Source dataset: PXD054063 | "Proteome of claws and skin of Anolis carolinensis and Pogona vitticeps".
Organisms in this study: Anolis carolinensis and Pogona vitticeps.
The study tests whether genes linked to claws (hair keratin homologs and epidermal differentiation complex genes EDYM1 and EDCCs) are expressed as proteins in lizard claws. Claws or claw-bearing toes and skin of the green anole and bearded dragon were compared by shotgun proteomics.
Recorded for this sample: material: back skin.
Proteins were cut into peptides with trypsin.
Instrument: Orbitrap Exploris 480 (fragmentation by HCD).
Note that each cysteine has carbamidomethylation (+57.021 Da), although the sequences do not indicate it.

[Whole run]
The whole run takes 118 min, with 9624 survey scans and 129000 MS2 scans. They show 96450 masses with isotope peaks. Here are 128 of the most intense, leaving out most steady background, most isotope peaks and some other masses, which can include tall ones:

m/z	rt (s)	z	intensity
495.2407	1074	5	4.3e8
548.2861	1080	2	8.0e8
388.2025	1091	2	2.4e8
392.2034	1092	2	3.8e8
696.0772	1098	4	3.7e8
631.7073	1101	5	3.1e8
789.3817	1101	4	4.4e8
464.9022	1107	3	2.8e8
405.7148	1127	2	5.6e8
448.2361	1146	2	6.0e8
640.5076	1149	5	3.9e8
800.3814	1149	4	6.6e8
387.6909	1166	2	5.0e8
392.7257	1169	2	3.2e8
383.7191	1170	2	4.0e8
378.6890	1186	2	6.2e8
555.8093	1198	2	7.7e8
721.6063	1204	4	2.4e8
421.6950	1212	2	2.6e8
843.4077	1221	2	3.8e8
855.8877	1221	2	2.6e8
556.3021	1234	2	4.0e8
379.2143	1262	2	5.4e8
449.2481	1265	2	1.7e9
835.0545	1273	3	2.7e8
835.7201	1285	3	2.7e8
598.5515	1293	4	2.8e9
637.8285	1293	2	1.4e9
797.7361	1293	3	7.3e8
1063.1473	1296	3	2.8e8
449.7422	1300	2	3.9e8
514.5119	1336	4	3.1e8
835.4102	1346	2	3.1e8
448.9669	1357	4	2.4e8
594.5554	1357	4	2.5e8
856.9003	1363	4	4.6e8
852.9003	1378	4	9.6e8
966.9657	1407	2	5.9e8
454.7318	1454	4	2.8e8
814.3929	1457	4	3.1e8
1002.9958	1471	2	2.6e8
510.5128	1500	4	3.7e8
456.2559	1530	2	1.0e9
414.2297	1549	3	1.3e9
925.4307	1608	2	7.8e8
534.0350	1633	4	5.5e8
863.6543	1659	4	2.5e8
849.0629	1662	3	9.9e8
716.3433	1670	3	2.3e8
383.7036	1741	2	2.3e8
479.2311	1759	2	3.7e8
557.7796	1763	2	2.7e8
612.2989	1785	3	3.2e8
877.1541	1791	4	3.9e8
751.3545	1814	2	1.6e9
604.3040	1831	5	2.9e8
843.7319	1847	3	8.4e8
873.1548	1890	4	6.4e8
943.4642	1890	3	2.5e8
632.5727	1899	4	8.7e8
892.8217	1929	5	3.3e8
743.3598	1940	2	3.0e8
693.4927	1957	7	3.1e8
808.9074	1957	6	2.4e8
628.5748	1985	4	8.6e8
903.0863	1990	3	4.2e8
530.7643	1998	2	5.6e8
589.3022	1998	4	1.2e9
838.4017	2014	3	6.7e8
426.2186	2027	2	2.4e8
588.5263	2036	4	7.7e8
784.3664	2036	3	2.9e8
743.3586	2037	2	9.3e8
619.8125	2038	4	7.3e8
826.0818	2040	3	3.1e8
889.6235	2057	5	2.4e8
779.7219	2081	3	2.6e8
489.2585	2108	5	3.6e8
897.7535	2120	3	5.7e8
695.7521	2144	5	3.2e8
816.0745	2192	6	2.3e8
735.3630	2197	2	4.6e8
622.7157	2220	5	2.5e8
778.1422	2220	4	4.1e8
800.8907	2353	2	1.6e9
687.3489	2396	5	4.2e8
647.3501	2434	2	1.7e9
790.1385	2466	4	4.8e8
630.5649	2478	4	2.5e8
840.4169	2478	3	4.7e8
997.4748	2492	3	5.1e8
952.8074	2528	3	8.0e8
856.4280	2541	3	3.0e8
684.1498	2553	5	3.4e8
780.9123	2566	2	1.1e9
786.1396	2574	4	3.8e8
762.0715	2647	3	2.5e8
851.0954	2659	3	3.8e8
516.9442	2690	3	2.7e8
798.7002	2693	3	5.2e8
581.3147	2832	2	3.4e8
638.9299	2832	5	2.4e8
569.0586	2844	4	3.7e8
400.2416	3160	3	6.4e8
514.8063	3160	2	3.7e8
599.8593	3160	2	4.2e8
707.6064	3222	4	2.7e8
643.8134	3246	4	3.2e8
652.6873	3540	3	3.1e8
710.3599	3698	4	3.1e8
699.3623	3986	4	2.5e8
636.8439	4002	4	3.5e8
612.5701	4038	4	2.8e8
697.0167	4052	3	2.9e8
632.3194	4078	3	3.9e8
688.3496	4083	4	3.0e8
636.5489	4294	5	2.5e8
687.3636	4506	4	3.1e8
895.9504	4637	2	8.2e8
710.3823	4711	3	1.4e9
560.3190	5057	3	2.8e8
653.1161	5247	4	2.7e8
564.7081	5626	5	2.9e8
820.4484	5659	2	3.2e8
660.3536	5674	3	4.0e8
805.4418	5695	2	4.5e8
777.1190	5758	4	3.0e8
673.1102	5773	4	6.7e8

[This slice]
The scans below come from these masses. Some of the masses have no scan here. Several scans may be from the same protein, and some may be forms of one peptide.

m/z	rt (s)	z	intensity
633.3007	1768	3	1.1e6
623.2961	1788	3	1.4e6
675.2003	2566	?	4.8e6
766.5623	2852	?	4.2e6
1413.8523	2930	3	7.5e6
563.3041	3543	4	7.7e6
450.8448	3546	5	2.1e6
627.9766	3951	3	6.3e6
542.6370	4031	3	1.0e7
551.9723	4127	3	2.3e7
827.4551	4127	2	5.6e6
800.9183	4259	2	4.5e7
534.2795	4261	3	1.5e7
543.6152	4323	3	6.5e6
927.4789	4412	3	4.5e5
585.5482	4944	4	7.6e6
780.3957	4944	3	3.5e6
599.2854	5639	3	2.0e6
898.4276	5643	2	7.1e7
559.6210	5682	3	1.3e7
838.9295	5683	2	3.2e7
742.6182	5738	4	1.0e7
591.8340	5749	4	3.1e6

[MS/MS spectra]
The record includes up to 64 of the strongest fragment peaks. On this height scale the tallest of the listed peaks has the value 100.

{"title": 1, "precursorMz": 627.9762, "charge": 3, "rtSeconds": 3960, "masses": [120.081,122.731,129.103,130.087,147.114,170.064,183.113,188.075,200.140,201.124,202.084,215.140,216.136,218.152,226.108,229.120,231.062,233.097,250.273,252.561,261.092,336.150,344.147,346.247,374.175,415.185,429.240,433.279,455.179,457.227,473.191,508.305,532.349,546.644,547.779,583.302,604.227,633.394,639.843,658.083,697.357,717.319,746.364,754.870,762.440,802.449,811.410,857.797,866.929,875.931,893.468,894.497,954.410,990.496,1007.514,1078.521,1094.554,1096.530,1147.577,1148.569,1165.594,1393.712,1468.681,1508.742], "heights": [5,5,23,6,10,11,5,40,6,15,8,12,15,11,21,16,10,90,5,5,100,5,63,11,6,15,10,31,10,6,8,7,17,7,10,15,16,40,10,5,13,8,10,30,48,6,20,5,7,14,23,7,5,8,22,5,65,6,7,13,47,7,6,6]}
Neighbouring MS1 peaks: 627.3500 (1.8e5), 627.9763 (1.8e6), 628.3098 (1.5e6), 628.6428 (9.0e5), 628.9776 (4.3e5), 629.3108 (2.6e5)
Peak identities:
y1+ +K	147.114
y2+ +A	218.152
y3+ +K	346.247
y4+ +S	433.279
y5+ +V	532.349
y6+ +T	633.394
y7+ +E	762.440
y8+ +M	893.468
y9+ +N	1007.514
y10+ +S	1094.554
y10++	547.779
y11+ +A	1165.594
y11++	583.302
y12++ +L	639.843
y13+ +D	1393.712
y13++	697.357
y14+ +D	1508.742
y14++	754.870
y15++ +I	811.410
y16++ +E	875.931
b2+ +ME	261.092
b3+ +I	374.175
b5+ +DD	604.227
b6+ +L	717.319
y1-H2O+	129.103
y1-NH3+	130.087
y2-H2O+	200.140
y2-NH3+	201.124
y9-NH3+	990.496
y11-H2O+	1147.577
y11-NH3+	1148.569
y14-NH3++	746.364
y16-H2O++	866.929
a2+	233.097
internal SN	202.084
internal SK	216.136
internal ID	229.120
internal DD	231.062
internal IDD	344.147
internal DDLA	415.185
internal EIDD	473.191
Leading candidate: MEIDDLASNMETVSKAK - confident, 99%
From: a variant or close relative of Myosin-4-like (LOC110075058, A0ABM5FMB9)

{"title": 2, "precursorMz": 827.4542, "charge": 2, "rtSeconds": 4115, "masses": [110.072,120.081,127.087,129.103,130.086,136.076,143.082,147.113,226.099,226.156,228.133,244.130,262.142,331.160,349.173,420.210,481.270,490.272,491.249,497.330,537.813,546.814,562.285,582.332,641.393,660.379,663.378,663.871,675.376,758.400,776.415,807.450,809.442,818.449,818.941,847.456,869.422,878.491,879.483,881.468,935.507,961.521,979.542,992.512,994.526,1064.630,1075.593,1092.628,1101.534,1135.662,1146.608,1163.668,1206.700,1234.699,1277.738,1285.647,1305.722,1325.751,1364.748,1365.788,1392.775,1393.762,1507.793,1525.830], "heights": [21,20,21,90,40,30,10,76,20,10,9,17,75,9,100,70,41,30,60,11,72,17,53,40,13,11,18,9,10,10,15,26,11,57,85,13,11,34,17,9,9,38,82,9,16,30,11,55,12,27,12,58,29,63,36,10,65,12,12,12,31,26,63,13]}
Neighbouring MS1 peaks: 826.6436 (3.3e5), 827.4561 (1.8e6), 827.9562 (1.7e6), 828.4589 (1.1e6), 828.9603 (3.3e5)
Peak identities:
y1+ +K	147.113
y2+ +D	262.142
y3+ +S	349.173
y4+ +A	420.210
y5+ +A	491.249
y6+ +A	562.285
y7+ +I	675.376
y8+ +T	776.415
y9+ +A	847.456
y10+ +F	994.526
y12+ +QY	1285.647
b5+	660.379
b6+ +F	807.450
b7+ +A	878.491
b8+ +T	979.542
b8++	490.272
b9+ +I	1092.628
b9++	546.814
b10+ +A	1163.668
b10++	582.332
b11+ +A	1234.699
b12+ +A	1305.722
b13+ +S	1392.775
b14+ +D	1507.793
y1-H2O+	129.103
y1-NH3+	130.086
y2-H2O+	244.130
y3-H2O+	331.160
y8-H2O+	758.400
b8-H2O+	961.521
b8-H2O++	481.270
b9-NH3+	1075.593
b9-H2O++	537.813
a9+	1064.630
a10+	1135.662
a11+	1206.700
a12+	1277.738
precursor-H2O++	818.449
precursor-NH3++	818.941
internal AA	143.082
imm(F)	120.081
imm(Y)	136.076
Leading candidate: RVIQYFATIAAASDK - confident, 99%
From: a variant or close relative of Myosin-4-like (LOC110075058, A0ABM5FMB9)

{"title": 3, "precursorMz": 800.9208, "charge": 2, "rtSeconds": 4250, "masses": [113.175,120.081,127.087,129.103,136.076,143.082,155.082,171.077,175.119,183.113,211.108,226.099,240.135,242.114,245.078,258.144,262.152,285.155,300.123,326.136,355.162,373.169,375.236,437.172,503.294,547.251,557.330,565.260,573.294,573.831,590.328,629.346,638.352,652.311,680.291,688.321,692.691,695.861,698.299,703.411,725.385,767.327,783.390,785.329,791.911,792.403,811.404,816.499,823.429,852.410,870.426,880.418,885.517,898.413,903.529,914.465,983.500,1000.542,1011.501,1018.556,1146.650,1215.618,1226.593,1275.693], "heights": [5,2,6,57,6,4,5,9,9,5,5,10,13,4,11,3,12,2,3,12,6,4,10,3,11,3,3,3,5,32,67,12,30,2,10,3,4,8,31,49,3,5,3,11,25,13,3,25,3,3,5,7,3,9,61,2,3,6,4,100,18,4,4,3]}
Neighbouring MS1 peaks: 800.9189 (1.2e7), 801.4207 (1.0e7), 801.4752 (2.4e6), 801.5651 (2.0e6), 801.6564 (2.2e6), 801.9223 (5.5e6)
Peak identities:
y1+ +R	175.119
y2+ +S	262.152
y3+ +L	375.236
y4+ +Q	503.294
y5+ +S	590.328
y6+ +I	703.411
y7+ +L	816.499
y8+ +S	903.529
y9+ +D	1018.556
y10+ +K	1146.650
y10++	573.831
y11+ +E	1275.693
y11++	638.352
y12++ +D	695.861
b2+ +[-17.0265]-QV	211.108
b3+ +D	326.136
b6+ +EKD	698.299
b7+ +S	785.329
b8+ +L	898.413
b9+ +I	1011.501
b11+ +SQ	1226.593
y5-NH3+	573.294
y8-H2O+	885.517
y9-H2O+	1000.542
y11-H2O++	629.346
b4-H2O+	437.172
b5-H2O+	565.260
b6-H2O+	680.291
b7-H2O+	767.327
a2+	183.113
a8+	870.426
a9+	983.500
precursor-H2O++	791.911
precursor-NH3++	792.403
internal EK-H2O	240.135
internal DE	245.078
internal EK	258.144
internal DEK-H2O	355.162
internal DEK	373.169
Leading candidate: [-17.0265]-QVDEKDSLISQLSR - confident, 99%
From: a variant or close relative of Myosin-4-like (LOC110075058, A0ABM5FMB9)

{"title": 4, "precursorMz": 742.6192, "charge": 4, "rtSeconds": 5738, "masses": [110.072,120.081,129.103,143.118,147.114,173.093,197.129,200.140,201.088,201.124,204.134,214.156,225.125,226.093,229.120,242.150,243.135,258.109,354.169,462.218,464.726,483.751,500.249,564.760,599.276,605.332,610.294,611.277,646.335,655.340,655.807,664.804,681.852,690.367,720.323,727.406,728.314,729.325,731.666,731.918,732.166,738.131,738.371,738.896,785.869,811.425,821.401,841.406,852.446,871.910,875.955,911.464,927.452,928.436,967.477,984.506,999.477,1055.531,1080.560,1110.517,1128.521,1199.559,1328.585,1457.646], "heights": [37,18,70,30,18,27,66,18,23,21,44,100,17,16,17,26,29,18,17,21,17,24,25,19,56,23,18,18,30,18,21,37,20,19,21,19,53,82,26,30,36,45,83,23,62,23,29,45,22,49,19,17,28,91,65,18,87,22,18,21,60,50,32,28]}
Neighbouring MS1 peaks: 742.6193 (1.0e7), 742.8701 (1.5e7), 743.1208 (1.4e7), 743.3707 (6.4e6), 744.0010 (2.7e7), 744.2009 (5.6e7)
Peak identities:
y1+ +K	147.114
y2+ +G	204.134
y4+ +EE	462.218
y5+ +H	599.276
y6+ +E	728.314
y7+ +L	841.406
y8+ +S	928.436
y8++	464.726
y9+ +A	999.477
y9++	500.249
y10+ +E	1128.521
y10++	564.760
y11+ +A	1199.559
y12+ +E	1328.585
y12++	664.804
y13+ +E	1457.646
y13++	729.325
y14++ +L	785.869
y16++ +TA	871.910
b2+ +QI	242.150
b8+	984.506
y1-H2O+	129.103
y10-H2O+	1110.517
y12-H2O++	655.807
y13-H2O++	720.323
b2-NH3+	225.125
b3-NH3+	354.169
b5-H2O+	610.294
b5-NH3+	611.277
b7-NH3+	852.446
b8-NH3+	967.477
b8-H2O++	483.751
b9-NH3+	1080.560
b11-NH3++	655.340
b12-H2O++	690.367
b14-H2O++	811.425
b15-H2O++	875.955
b16-H2O++	911.464
b19-NH3++	1055.531
a2+	214.156
precursor-NH3++++	738.371
internal TA	173.093
internal EA	201.088
internal SL	201.124
internal ID	229.120
internal IE	243.135
internal EQ	258.109
imm(H)	110.072
Leading candidate: QIEQEKIDLQTALEEAEASLEHEEGK - confident, 99%
From: a variant or close relative of Myosin-4-like (LOC110075058, A0ABM5FMB9)

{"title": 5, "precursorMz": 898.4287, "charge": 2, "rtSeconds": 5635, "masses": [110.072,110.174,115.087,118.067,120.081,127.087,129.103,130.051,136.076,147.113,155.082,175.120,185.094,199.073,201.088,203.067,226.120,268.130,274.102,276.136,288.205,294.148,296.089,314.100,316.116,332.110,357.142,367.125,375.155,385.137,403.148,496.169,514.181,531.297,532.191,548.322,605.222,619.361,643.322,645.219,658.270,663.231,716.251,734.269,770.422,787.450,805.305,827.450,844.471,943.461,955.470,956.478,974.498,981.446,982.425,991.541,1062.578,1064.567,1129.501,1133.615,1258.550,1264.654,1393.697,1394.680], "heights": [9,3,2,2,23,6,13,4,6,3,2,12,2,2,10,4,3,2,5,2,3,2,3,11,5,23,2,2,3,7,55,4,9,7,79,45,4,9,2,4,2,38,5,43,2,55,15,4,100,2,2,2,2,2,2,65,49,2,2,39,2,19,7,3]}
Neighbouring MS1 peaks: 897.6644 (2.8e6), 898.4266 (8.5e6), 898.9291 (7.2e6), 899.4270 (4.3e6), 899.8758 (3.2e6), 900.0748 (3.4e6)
Peak identities:
y1+ +R	175.120
y2+ +L	288.205
y4+ +PY	548.322
y5+ +A	619.361
y7+ +PA	787.450
y8+ +G	844.471
y9+ +F	991.541
y10+ +A	1062.578
y11+ +A	1133.615
y12+ +M	1264.654
y13+ +E	1393.697
b1+ +[+42.0106]-S	130.051
b3+ +SD	332.110
b4+ +A	403.148
b5+ +E	532.191
b6+ +M	663.231
b7+ +A	734.269
b8+ +A	805.305
y4-NH3+	531.297
y7-NH3+	770.422
y8-NH3+	827.450
b2-H2O+	199.073
b3-H2O+	314.100
b4-H2O+	385.137
b5-H2O+	514.181
b6-H2O+	645.219
a4+	375.155
internal GP-CO	127.087
internal GP	155.082
internal AE	201.088
internal SD	203.067
internal GPA	226.120
internal SDA	274.102
internal AFG	276.136
internal DAE	316.116
imm(F)	120.081
imm(Y)	136.076
Leading candidate: [+42.0106]-SSDAEMAAFGPAAPYLR - confident, 99%
From: a variant or close relative of Myosin-4-like (LOC110075058, A0ABM5FMB9)

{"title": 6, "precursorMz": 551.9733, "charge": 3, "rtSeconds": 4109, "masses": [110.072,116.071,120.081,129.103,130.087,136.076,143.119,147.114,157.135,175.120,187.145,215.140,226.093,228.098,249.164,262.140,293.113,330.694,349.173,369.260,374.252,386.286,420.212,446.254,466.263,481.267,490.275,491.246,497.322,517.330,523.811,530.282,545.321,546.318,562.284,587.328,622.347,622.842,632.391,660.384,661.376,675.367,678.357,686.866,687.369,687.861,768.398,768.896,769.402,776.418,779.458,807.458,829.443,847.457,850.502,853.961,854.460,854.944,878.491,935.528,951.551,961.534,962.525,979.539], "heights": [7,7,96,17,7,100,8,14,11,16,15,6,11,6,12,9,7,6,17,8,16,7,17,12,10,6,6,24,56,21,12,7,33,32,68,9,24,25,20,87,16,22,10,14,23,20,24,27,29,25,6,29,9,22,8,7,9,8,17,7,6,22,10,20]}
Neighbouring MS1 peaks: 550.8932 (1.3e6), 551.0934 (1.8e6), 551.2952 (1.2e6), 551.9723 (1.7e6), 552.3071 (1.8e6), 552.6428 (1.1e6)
Same neutral mass as scan 2, in a different charge state and at about the same time. Shared peaks include scan 2's y2+, y3+, y4+, y5+, y6+, y7+, y8+ and y9+.
Peak identities:
y1+ +K	147.114
y2+ +D	262.140
y3+ +S	349.173
y4+ +A	420.212
y5+ +A	491.246
y6+ +A	562.284
y7+ +I	675.367
y8+ +T	776.418
y9+ +A	847.457
b3+ +RVI	369.260
b4+ +Q	497.322
b4++	249.164
b5+ +Y	660.384
b5++	330.694
b6+ +F	807.458
b7+ +A	878.491
b8+ +T	979.539
b8++	490.275
y1-H2O+	129.103
y1-NH3+	130.087
y9-H2O+	829.443
b8-H2O+	961.534
b8-NH3+	962.525
b8-H2O++	481.267
a5+	632.391
a6+	779.458
a7+	850.502
internal TI-CO	187.145
internal TI	215.140
imm(F)	120.081
imm(Y)	136.076
Leading candidate: RVIQYFATIAAASDK - confident, 99%
From: a variant or close relative of Myosin-4-like (LOC110075058, A0ABM5FMB9)

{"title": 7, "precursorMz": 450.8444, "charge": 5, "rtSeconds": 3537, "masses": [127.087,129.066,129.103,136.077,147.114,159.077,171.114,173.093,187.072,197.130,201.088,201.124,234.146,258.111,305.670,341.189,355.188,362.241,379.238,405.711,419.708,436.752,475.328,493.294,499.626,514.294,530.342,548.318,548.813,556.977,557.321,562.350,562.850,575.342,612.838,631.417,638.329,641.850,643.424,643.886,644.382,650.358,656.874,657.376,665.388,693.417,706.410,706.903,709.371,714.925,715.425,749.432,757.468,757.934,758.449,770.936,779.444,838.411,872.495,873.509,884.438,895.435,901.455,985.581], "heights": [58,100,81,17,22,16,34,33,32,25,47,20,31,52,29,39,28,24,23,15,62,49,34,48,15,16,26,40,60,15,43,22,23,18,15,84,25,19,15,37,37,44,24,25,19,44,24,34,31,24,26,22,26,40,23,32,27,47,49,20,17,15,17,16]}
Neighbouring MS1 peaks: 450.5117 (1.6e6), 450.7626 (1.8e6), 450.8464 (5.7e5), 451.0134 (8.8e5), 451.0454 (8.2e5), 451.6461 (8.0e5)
Peak identities:
y1+ +K	147.114
y4+ +QRV	530.342
y5+ +L	643.424
y6+ +N	757.468
y6++	379.238
y7+ +D	872.495
y7++	436.752
y8+ +I	985.581
y8++	493.294
y9++ +Q	557.321
y11++ +GE	650.358
y12++ +L	706.903
b6+	638.329
b7+ +A	709.371
b7++	355.188
b8+ +E	838.411
b8++	419.708
y1-H2O+	129.103
y9-H2O++	548.318
y9-NH3++	548.813
y10-H2O++	612.838
y11-NH3++	641.850
Leading candidate: KHADSVAELGEQIDNLQRVK - confident, 99%
From: a variant or close relative of Myosin-4-like (LOC110075058, A0ABM5FMB9)

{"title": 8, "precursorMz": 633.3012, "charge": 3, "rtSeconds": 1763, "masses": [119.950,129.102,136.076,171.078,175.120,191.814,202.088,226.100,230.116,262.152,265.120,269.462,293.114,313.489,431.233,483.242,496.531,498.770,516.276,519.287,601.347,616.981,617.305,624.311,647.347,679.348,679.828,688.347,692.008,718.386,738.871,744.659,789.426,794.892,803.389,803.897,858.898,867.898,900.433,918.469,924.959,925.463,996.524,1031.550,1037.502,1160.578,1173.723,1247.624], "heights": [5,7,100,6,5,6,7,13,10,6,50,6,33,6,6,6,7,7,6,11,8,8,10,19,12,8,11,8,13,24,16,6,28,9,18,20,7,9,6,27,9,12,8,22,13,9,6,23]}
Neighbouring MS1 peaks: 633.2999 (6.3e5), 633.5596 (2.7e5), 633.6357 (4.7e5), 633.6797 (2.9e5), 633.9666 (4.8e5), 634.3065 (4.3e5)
Peak identities:
y1+ +R	175.120
y2+ +S	262.152
y4+ +KE	519.287
y5+ +Q	647.347
y6+ +A	718.386
y7+ +A	789.426
y8+ +E	918.469
y9+ +L	1031.550
y9++	516.276
y10+ +E	1160.578
y11+ +S	1247.624
y11++	624.311
y12++ +Q	688.347
y13++ +T	738.871
y14++ +E	803.389
y15++ +E	867.898
b2+ +YE	293.114
y12-H2O++	679.348
y12-NH3++	679.828
y15-H2O++	858.898
a2+	265.120
internal TQ	230.116
imm(Y)	136.076
y14++ isotope	803.897
Leading candidate: YEETQSELEAAQKESR - confident, 99%
From: a variant or close relative of Myosin-4-like (LOC110075058, A0ABM5FMB9)

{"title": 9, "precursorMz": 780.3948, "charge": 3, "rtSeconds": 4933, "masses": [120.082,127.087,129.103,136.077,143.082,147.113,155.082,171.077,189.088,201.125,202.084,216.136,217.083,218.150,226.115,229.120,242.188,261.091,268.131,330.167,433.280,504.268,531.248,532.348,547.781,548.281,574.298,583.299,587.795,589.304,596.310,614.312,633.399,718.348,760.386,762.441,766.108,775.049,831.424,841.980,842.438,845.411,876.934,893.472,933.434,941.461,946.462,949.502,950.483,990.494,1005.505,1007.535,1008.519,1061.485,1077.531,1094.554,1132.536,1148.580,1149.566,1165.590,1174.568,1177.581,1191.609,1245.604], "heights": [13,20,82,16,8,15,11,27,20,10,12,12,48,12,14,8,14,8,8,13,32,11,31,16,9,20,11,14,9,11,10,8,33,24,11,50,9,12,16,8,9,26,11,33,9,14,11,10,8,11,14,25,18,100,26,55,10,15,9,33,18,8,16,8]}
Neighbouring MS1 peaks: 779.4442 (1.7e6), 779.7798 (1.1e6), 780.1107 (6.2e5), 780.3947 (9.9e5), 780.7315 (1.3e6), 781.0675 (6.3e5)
Relative to scan 1, the neutral mass is about 457.26 Da heavier. Shared peaks include scan 1's y6+, y7+, y8+, y9+, y10+, y10++, y11+ and y11++. Shifted by that mass: that scan's b2+ to 718.348 (b6+ here), b3+ to 831.424 (b7+ here), b5+ to 1061.485 (b9+ here), b6+ to 1174.568 (b10+ here).
Peak identities:
y1+ +K	147.113
y2+ +A	218.150
y4+ +SK	433.280
y5+ +V	532.348
y6+ +T	633.399
y7+ +E	762.441
y8+ +M	893.472
y9+ +N	1007.535
y9++	504.268
y10+ +S	1094.554
y10++	547.781
y11+ +A	1165.590
y11++	583.299
y17++	941.461
y18++ +K	1005.505
b2+ +SE	217.083
b3+ +L	330.167
b5+ +KM	589.304
b6+ +E	718.348
b7+ +I	831.424
b8+ +D	946.462
b9+ +D	1061.485
b9++	531.248
b10+ +L	1174.568
b10++	587.795
b11+ +A	1245.604
y1-H2O+	129.103
y2-NH3+	201.125
y9-NH3+	990.494
y10-NH3+	1077.531
y11-NH3+	1148.580
y11-H2O++	574.298
b11-H2O++	614.312
a2+	189.088
internal SN	202.084
internal SK	216.136
internal ID	229.120
internal LK	242.188
internal ME	261.091
Leading candidate: SELKMEIDDLASNMETVSKAK - confident, 99%
From: a variant or close relative of Myosin-4-like (LOC110075058, A0ABM5FMB9)

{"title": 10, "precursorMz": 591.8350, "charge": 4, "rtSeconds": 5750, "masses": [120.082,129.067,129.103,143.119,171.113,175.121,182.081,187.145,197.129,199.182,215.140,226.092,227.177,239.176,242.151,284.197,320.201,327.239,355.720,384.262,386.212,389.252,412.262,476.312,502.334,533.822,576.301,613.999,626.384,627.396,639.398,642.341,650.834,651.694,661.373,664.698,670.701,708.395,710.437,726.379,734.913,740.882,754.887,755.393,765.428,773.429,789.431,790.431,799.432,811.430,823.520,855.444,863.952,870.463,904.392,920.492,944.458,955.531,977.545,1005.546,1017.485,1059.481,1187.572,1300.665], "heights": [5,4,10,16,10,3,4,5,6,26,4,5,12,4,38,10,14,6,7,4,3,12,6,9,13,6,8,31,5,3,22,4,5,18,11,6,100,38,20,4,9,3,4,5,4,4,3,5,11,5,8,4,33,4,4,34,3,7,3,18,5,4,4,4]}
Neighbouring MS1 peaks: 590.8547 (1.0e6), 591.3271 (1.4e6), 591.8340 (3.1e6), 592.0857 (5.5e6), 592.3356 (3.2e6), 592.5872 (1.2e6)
Peak identities:
y1+ +R	175.121
y3+ +IT	389.252
y4+ +L	502.334
y5+ +H	639.398
y5++	320.201
y6+ +A	710.437
y6++	355.720
y7+ +L	823.520
y8++ +K	476.312
y9++ +D	533.822
y12++ +MRD	734.913
y13++ +E	799.432
y14++ +E	863.952
y14+++	576.301
y15++ +L	920.492
y15+++	613.999
y16+++ +L	651.694
y17++ +G	1005.546
y17+++	670.701
y18+++ +L	708.395
b2+ +AG	129.067
b3+ +L	242.151
b5+ +LG	412.262
y13-H2O++	790.431
y14-NH3++	855.444
a5+	384.262
internal GL-CO	143.119
internal GL	171.113
internal IT-CO	187.145
internal IT-H2O	197.129
internal LL-CO	199.182
internal IT	215.140
internal LL	227.177
internal GLL	284.197
Leading candidate: AGLLGLLEEMRDDKLAHLITR - confident, 99%
From: a variant or close relative of Myosin-4-like (LOC110075058, A0ABM5FMB9)

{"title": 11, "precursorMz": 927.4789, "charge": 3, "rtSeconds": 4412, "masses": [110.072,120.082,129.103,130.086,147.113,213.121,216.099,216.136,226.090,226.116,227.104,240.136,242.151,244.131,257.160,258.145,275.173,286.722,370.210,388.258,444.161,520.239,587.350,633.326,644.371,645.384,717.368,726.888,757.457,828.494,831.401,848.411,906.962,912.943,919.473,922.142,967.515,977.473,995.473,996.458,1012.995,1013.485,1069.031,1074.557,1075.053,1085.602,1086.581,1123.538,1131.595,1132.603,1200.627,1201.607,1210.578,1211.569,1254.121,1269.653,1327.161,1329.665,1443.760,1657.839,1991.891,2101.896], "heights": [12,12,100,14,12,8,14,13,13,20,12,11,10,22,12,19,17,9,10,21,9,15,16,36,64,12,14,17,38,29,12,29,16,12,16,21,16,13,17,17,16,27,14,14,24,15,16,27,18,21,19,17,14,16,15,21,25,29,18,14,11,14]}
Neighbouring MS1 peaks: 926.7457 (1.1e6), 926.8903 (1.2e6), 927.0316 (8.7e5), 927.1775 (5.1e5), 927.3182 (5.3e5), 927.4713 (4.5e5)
Peak identities:
y1+ +K	147.113
y2+ +Q	275.173
y3+ +L	388.258
y5+ +AQ	587.350
y6+ +G	644.371
y7+ +L	757.457
y8+ +A	828.494
y10+ +EQ	1085.602
y11+ +D	1200.627
y12+ +E	1329.665
y19++	1074.557
b2+ +KD	244.131
b4+ +FE	520.239
b5+ +I	633.326
b7+ +SQ	848.411
b8+ +F	995.473
b9+ +Q	1123.538
b10+ +S	1210.578
b15++	912.943
b18++ +QAL	1069.031
y1-H2O+	129.103
y1-NH3+	130.086
y2-H2O+	257.160
y2-NH3+	258.145
b2-H2O+	226.116
b2-NH3+	227.104
b7-NH3+	831.401
b8-H2O+	977.473
b12-H2O++	717.368
a2+	216.136
internal SQ	216.099
internal QL	242.151
internal QLQ	370.210
imm(F)	120.082
y19++ isotope	1075.053
Leading candidate: KDFEISQFQSKIEDEQALGAQLQK - confident, 99%
From: a variant or close relative of Myosin-4-like (LOC110075058, A0ABM5FMB9)

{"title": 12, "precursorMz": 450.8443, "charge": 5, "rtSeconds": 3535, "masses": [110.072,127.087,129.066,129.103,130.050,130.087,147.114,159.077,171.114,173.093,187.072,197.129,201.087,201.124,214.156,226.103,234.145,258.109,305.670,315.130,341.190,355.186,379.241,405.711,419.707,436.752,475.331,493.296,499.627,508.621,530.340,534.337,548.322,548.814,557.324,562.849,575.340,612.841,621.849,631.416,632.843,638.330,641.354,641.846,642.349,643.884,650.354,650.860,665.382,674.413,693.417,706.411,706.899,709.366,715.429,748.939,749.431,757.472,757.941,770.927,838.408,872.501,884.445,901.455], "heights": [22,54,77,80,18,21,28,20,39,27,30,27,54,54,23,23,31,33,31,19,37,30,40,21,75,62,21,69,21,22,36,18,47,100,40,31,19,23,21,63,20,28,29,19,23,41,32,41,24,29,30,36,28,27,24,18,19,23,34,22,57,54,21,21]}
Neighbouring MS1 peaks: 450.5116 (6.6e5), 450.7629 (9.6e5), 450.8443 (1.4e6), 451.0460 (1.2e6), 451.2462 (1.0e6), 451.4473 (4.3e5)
Same precursor as scan 7 and at about the same time. Shared peaks include that scan's y6+, y6++, y7+, y7++, y8++, y9++, y11++ and y12++.
Peak identities:
y1+ +K	147.114
y4+ +QRV	530.340
y6+ +NL	757.472
y6++	379.241
y7+ +D	872.501
y7++	436.752
y8++ +I	493.296
y9++ +Q	557.324
y10++ +E	621.849
y11++ +G	650.354
y12++ +L	706.899
b6+	638.330
b7+ +A	709.366
b7++	355.186
b8+ +E	838.408
b8++	419.707
y1-H2O+	129.103
y1-NH3+	130.087
y9-H2O++	548.322
y9-NH3++	548.814
y10-H2O++	612.841
y11-H2O++	641.354
y11-NH3++	641.846
internal AD-CO	159.077
internal VA	171.114
internal AE-CO	173.093
internal AD	187.072
internal AE	201.087
internal EQ	258.109
internal GEQ	315.130
imm(H)	110.072
y11-NH3++ isotope	642.349
y11++ isotope	650.860
Leading candidate: KHADSVAELGEQIDNLQRVK - confident, 99%
From: a variant or close relative of Myosin-4-like (LOC110075058, A0ABM5FMB9)

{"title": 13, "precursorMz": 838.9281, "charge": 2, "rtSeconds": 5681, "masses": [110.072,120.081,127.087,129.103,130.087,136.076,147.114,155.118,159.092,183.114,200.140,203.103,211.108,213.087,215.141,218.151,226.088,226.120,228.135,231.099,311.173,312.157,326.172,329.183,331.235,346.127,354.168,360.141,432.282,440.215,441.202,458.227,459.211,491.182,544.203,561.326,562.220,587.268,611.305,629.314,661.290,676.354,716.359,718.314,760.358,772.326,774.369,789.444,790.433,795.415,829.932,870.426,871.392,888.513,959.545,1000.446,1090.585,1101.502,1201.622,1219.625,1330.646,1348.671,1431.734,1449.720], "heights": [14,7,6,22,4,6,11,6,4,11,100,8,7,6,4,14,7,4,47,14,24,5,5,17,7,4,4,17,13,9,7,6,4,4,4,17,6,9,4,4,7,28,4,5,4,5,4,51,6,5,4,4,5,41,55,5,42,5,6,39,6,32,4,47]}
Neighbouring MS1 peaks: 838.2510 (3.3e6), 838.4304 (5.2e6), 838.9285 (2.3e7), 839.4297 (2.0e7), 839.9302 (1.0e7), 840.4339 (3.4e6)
Peak identities:
y1+ +K	147.114
y2+ +A	218.151
y3+ +I	331.235
y4+ +T	432.282
y5+ +E	561.326
y6+ +D	676.354
y7+ +L	789.444
y8+ +V	888.513
y9+ +A	959.545
y10+ +M	1090.585
y11+ +E	1219.625
y12+ +E	1348.671
y13+ +T	1449.720
b2+ +NL	228.135
b3+ +T	329.183
b4+ +E	458.227
b5+ +E	587.268
b6+ +M	718.314
y1-H2O+	129.103
y1-NH3+	130.087
y11-H2O+	1201.622
y13-H2O++	716.359
b2-NH3+	211.108
b3-H2O+	311.173
b3-NH3+	312.157
b4-H2O+	440.215
b4-NH3+	441.202
b7-NH3+	772.326
b8-NH3+	871.392
a2+	200.140
internal TE-CO	203.103
internal TE-H2O	213.087
internal LT	215.141
internal TE	231.099
internal DET	346.127
internal TEE	360.141
internal LDET	459.211
internal TEEM	491.182
Leading candidate: NLTEEMAVLDETIAK - confident, 99%
From: a variant or close relative of Myosin-4-like (LOC110075058, A0ABM5FMB9)

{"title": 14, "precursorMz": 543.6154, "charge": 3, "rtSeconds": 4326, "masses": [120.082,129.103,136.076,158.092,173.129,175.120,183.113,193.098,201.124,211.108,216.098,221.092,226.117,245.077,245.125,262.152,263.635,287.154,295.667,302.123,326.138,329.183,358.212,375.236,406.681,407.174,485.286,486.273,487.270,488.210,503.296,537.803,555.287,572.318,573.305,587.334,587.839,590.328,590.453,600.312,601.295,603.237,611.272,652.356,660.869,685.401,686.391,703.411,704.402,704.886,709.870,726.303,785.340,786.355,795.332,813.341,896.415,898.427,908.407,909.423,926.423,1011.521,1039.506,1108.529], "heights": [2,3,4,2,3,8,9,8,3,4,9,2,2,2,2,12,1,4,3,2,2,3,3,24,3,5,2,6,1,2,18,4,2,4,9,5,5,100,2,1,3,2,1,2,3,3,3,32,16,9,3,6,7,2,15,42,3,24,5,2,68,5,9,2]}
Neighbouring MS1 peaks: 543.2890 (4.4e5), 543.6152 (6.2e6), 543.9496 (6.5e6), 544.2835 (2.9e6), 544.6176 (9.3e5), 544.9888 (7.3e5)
Peak identities:
y1+ +R	175.120
y2+ +S	262.152
y3+ +L	375.236
y4+ +Q	503.296
y5+ +S	590.328
y5++	295.667
y6+ +I	703.411
y11++	652.356
y12++ +D	709.870
b2+ +[-17.0265]-QV	211.108
b3+ +D	326.138
b6+ +ERD	726.303
b7+ +S	813.341
b7++	407.174
b8+ +L	926.423
b9+ +I	1039.506
y1-NH3+	158.092
y2-NH3+	245.125
y3-NH3+	358.212
y4-H2O+	485.286
y4-NH3+	486.273
y5-H2O+	572.318
y5-NH3+	573.305
y5-NH3++	287.154
y6-H2O+	685.401
y6-NH3+	686.391
b2-H2O+	193.098
b7-H2O+	795.332
b8-H2O+	908.407
b10-H2O+	1108.529
a2+	183.113
a7+	785.340
a8+	898.427
internal SL-CO	173.129
internal SL	201.124
internal SQ	216.098
internal DE	245.077
internal ISQ	329.183
internal ERDS	488.210
Leading candidate: [-17.0265]-QVDERDSLISQLSR - confident, 99%
From: a variant or close relative of Myosin-4-like (LOC110075058, A0ABM5FMB9)

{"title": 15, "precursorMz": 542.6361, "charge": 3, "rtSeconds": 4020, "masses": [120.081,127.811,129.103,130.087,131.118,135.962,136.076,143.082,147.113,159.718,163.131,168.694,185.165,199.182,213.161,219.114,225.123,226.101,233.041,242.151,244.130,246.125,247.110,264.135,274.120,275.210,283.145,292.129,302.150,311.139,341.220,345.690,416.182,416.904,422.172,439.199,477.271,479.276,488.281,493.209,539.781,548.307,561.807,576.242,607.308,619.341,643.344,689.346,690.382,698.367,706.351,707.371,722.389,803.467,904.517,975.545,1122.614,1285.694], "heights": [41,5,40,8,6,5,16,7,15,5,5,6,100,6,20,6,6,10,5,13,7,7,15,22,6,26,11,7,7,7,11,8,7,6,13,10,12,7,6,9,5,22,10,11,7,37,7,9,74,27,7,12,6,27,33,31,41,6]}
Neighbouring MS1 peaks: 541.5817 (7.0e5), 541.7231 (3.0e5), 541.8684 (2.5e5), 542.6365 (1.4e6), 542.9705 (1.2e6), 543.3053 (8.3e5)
Peak identities:
y1+ +K	147.113
y2+ +K	275.210
y4+ +SD	477.271
y5+ +A	548.307
y6+ +A	619.341
y7+ +A	690.382
y7++	345.690
y8+ +I	803.467
y9+ +T	904.517
y10+ +A	975.545
y10++	488.281
y11+ +F	1122.614
y11++	561.807
y12+ +Y	1285.694
y12++	643.344
y13++ +Q	707.371
b2+ +VI	213.161
b3+ +Q	341.220
b6+ +YFA	722.389
y1-H2O+	129.103
y1-NH3+	130.087
y10-H2O++	479.276
y13-H2O++	698.367
a2+	185.165
internal AA	143.082
internal FA	219.114
internal IQ	242.151
internal DK	244.130
internal QY-CO	264.135
internal YF-CO	283.145
internal QY	292.129
internal YF	311.139
internal QYF	439.199
imm(F)	120.081
imm(Y)	136.076
Leading candidate: VIQYFATIAAASDKK - confident, 99%
From: a variant or close relative of Myosin-4-like (LOC110075058, A0ABM5FMB9)

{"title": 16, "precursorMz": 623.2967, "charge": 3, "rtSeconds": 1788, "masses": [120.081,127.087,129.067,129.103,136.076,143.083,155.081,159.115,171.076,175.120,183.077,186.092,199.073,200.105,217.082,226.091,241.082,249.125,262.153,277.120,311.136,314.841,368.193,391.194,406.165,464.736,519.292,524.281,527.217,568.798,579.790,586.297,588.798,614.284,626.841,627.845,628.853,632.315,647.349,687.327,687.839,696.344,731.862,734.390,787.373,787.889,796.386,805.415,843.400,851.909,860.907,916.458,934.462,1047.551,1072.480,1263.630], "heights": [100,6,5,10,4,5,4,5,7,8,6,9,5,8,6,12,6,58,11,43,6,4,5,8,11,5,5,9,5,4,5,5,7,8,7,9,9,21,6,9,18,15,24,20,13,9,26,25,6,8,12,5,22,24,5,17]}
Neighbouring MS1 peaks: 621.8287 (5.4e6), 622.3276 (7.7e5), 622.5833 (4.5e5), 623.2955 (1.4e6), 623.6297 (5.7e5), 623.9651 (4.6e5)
Peak identities:
y1+ +R	175.120
y2+ +S	262.153
y3+ +E	391.194
y4+ +K	519.292
y5+ +Q	647.349
y6+ +S	734.390
y7+ +A	805.415
y8+ +E	934.462
y9+ +L	1047.551
y9++	524.281
y10++ +E	588.798
y11+ +S	1263.630
y11++	632.315
y12++ +Q	696.344
y13++ +A	731.862
y14++ +E	796.386
y15++ +E	860.907
b2+ +FE	277.120
b3+ +E	406.165
y8-H2O+	916.458
y10-H2O++	579.790
y12-NH3++	687.839
y14-H2O++	787.373
y15-H2O++	851.909
a2+	249.125
internal SE-H2O	199.073
internal AQ	200.105
internal SE	217.082
imm(F)	120.081
Leading candidate: FEEAQSELEASQKESR - confident, 99%
From: a variant or close relative of Myosin-4-like (LOC110075058, A0ABM5FMB9)

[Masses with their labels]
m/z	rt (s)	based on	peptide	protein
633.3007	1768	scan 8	YEETQSELEAAQKESR	a variant or close relative of Myosin-4-like (A0ABM5FMB9)
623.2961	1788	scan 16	FEEAQSELEASQKESR	a variant or close relative of Myosin-4-like (A0ABM5FMB9)
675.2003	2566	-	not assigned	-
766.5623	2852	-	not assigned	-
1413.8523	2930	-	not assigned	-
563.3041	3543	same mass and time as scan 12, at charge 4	KHADSVAELGEQIDNLQRVK	a variant or close relative of Myosin-4-like (A0ABM5FMB9)
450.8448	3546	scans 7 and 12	KHADSVAELGEQIDNLQRVK	a variant or close relative of Myosin-4-like (A0ABM5FMB9)
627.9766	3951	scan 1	MEIDDLASNMETVSKAK	a variant or close relative of Myosin-4-like (A0ABM5FMB9)
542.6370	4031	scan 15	VIQYFATIAAASDKK	a variant or close relative of Myosin-4-like (A0ABM5FMB9)
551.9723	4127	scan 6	RVIQYFATIAAASDK	a variant or close relative of Myosin-4-like (A0ABM5FMB9)
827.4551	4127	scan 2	RVIQYFATIAAASDK	a variant or close relative of Myosin-4-like (A0ABM5FMB9)
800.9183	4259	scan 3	[-17.0265]-QVDEKDSLISQLSR	a variant or close relative of Myosin-4-like (A0ABM5FMB9)
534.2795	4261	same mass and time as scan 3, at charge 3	[-17.0265]-QVDEKDSLISQLSR	a variant or close relative of Myosin-4-like (A0ABM5FMB9)
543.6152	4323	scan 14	[-17.0265]-QVDERDSLISQLSR	a variant or close relative of Myosin-4-like (A0ABM5FMB9)
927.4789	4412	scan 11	KDFEISQFQSKIEDEQALGAQLQK	a variant or close relative of Myosin-4-like (A0ABM5FMB9)
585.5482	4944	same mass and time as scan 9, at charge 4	SELKMEIDDLASNMETVSKAK	a variant or close relative of Myosin-4-like (A0ABM5FMB9)
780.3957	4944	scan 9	SELKMEIDDLASNMETVSKAK	a variant or close relative of Myosin-4-like (A0ABM5FMB9)
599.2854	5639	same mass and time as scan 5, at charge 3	[+42.0106]-SSDAEMAAFGPAAPYLR	a variant or close relative of Myosin-4-like (A0ABM5FMB9)
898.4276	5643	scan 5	[+42.0106]-SSDAEMAAFGPAAPYLR	a variant or close relative of Myosin-4-like (A0ABM5FMB9)
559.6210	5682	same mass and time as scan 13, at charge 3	NLTEEMAVLDETIAK	a variant or close relative of Myosin-4-like (A0ABM5FMB9)
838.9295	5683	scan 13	NLTEEMAVLDETIAK	a variant or close relative of Myosin-4-like (A0ABM5FMB9)
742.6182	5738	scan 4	QIEQEKIDLQTALEEAEASLEHEEGK	a variant or close relative of Myosin-4-like (A0ABM5FMB9)
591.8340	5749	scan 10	AGLLGLLEEMRDDKLAHLITR	a variant or close relative of Myosin-4-like (A0ABM5FMB9)

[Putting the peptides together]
- Scans 1, 2, 3, 4, 5, 6, 7, 8, 9, 10, 11, 12, 13, 14, 15 and 16: 14 peptides of Myosin-4-like (LOC110075058, A0ABM5FMB9) or of its close relatives.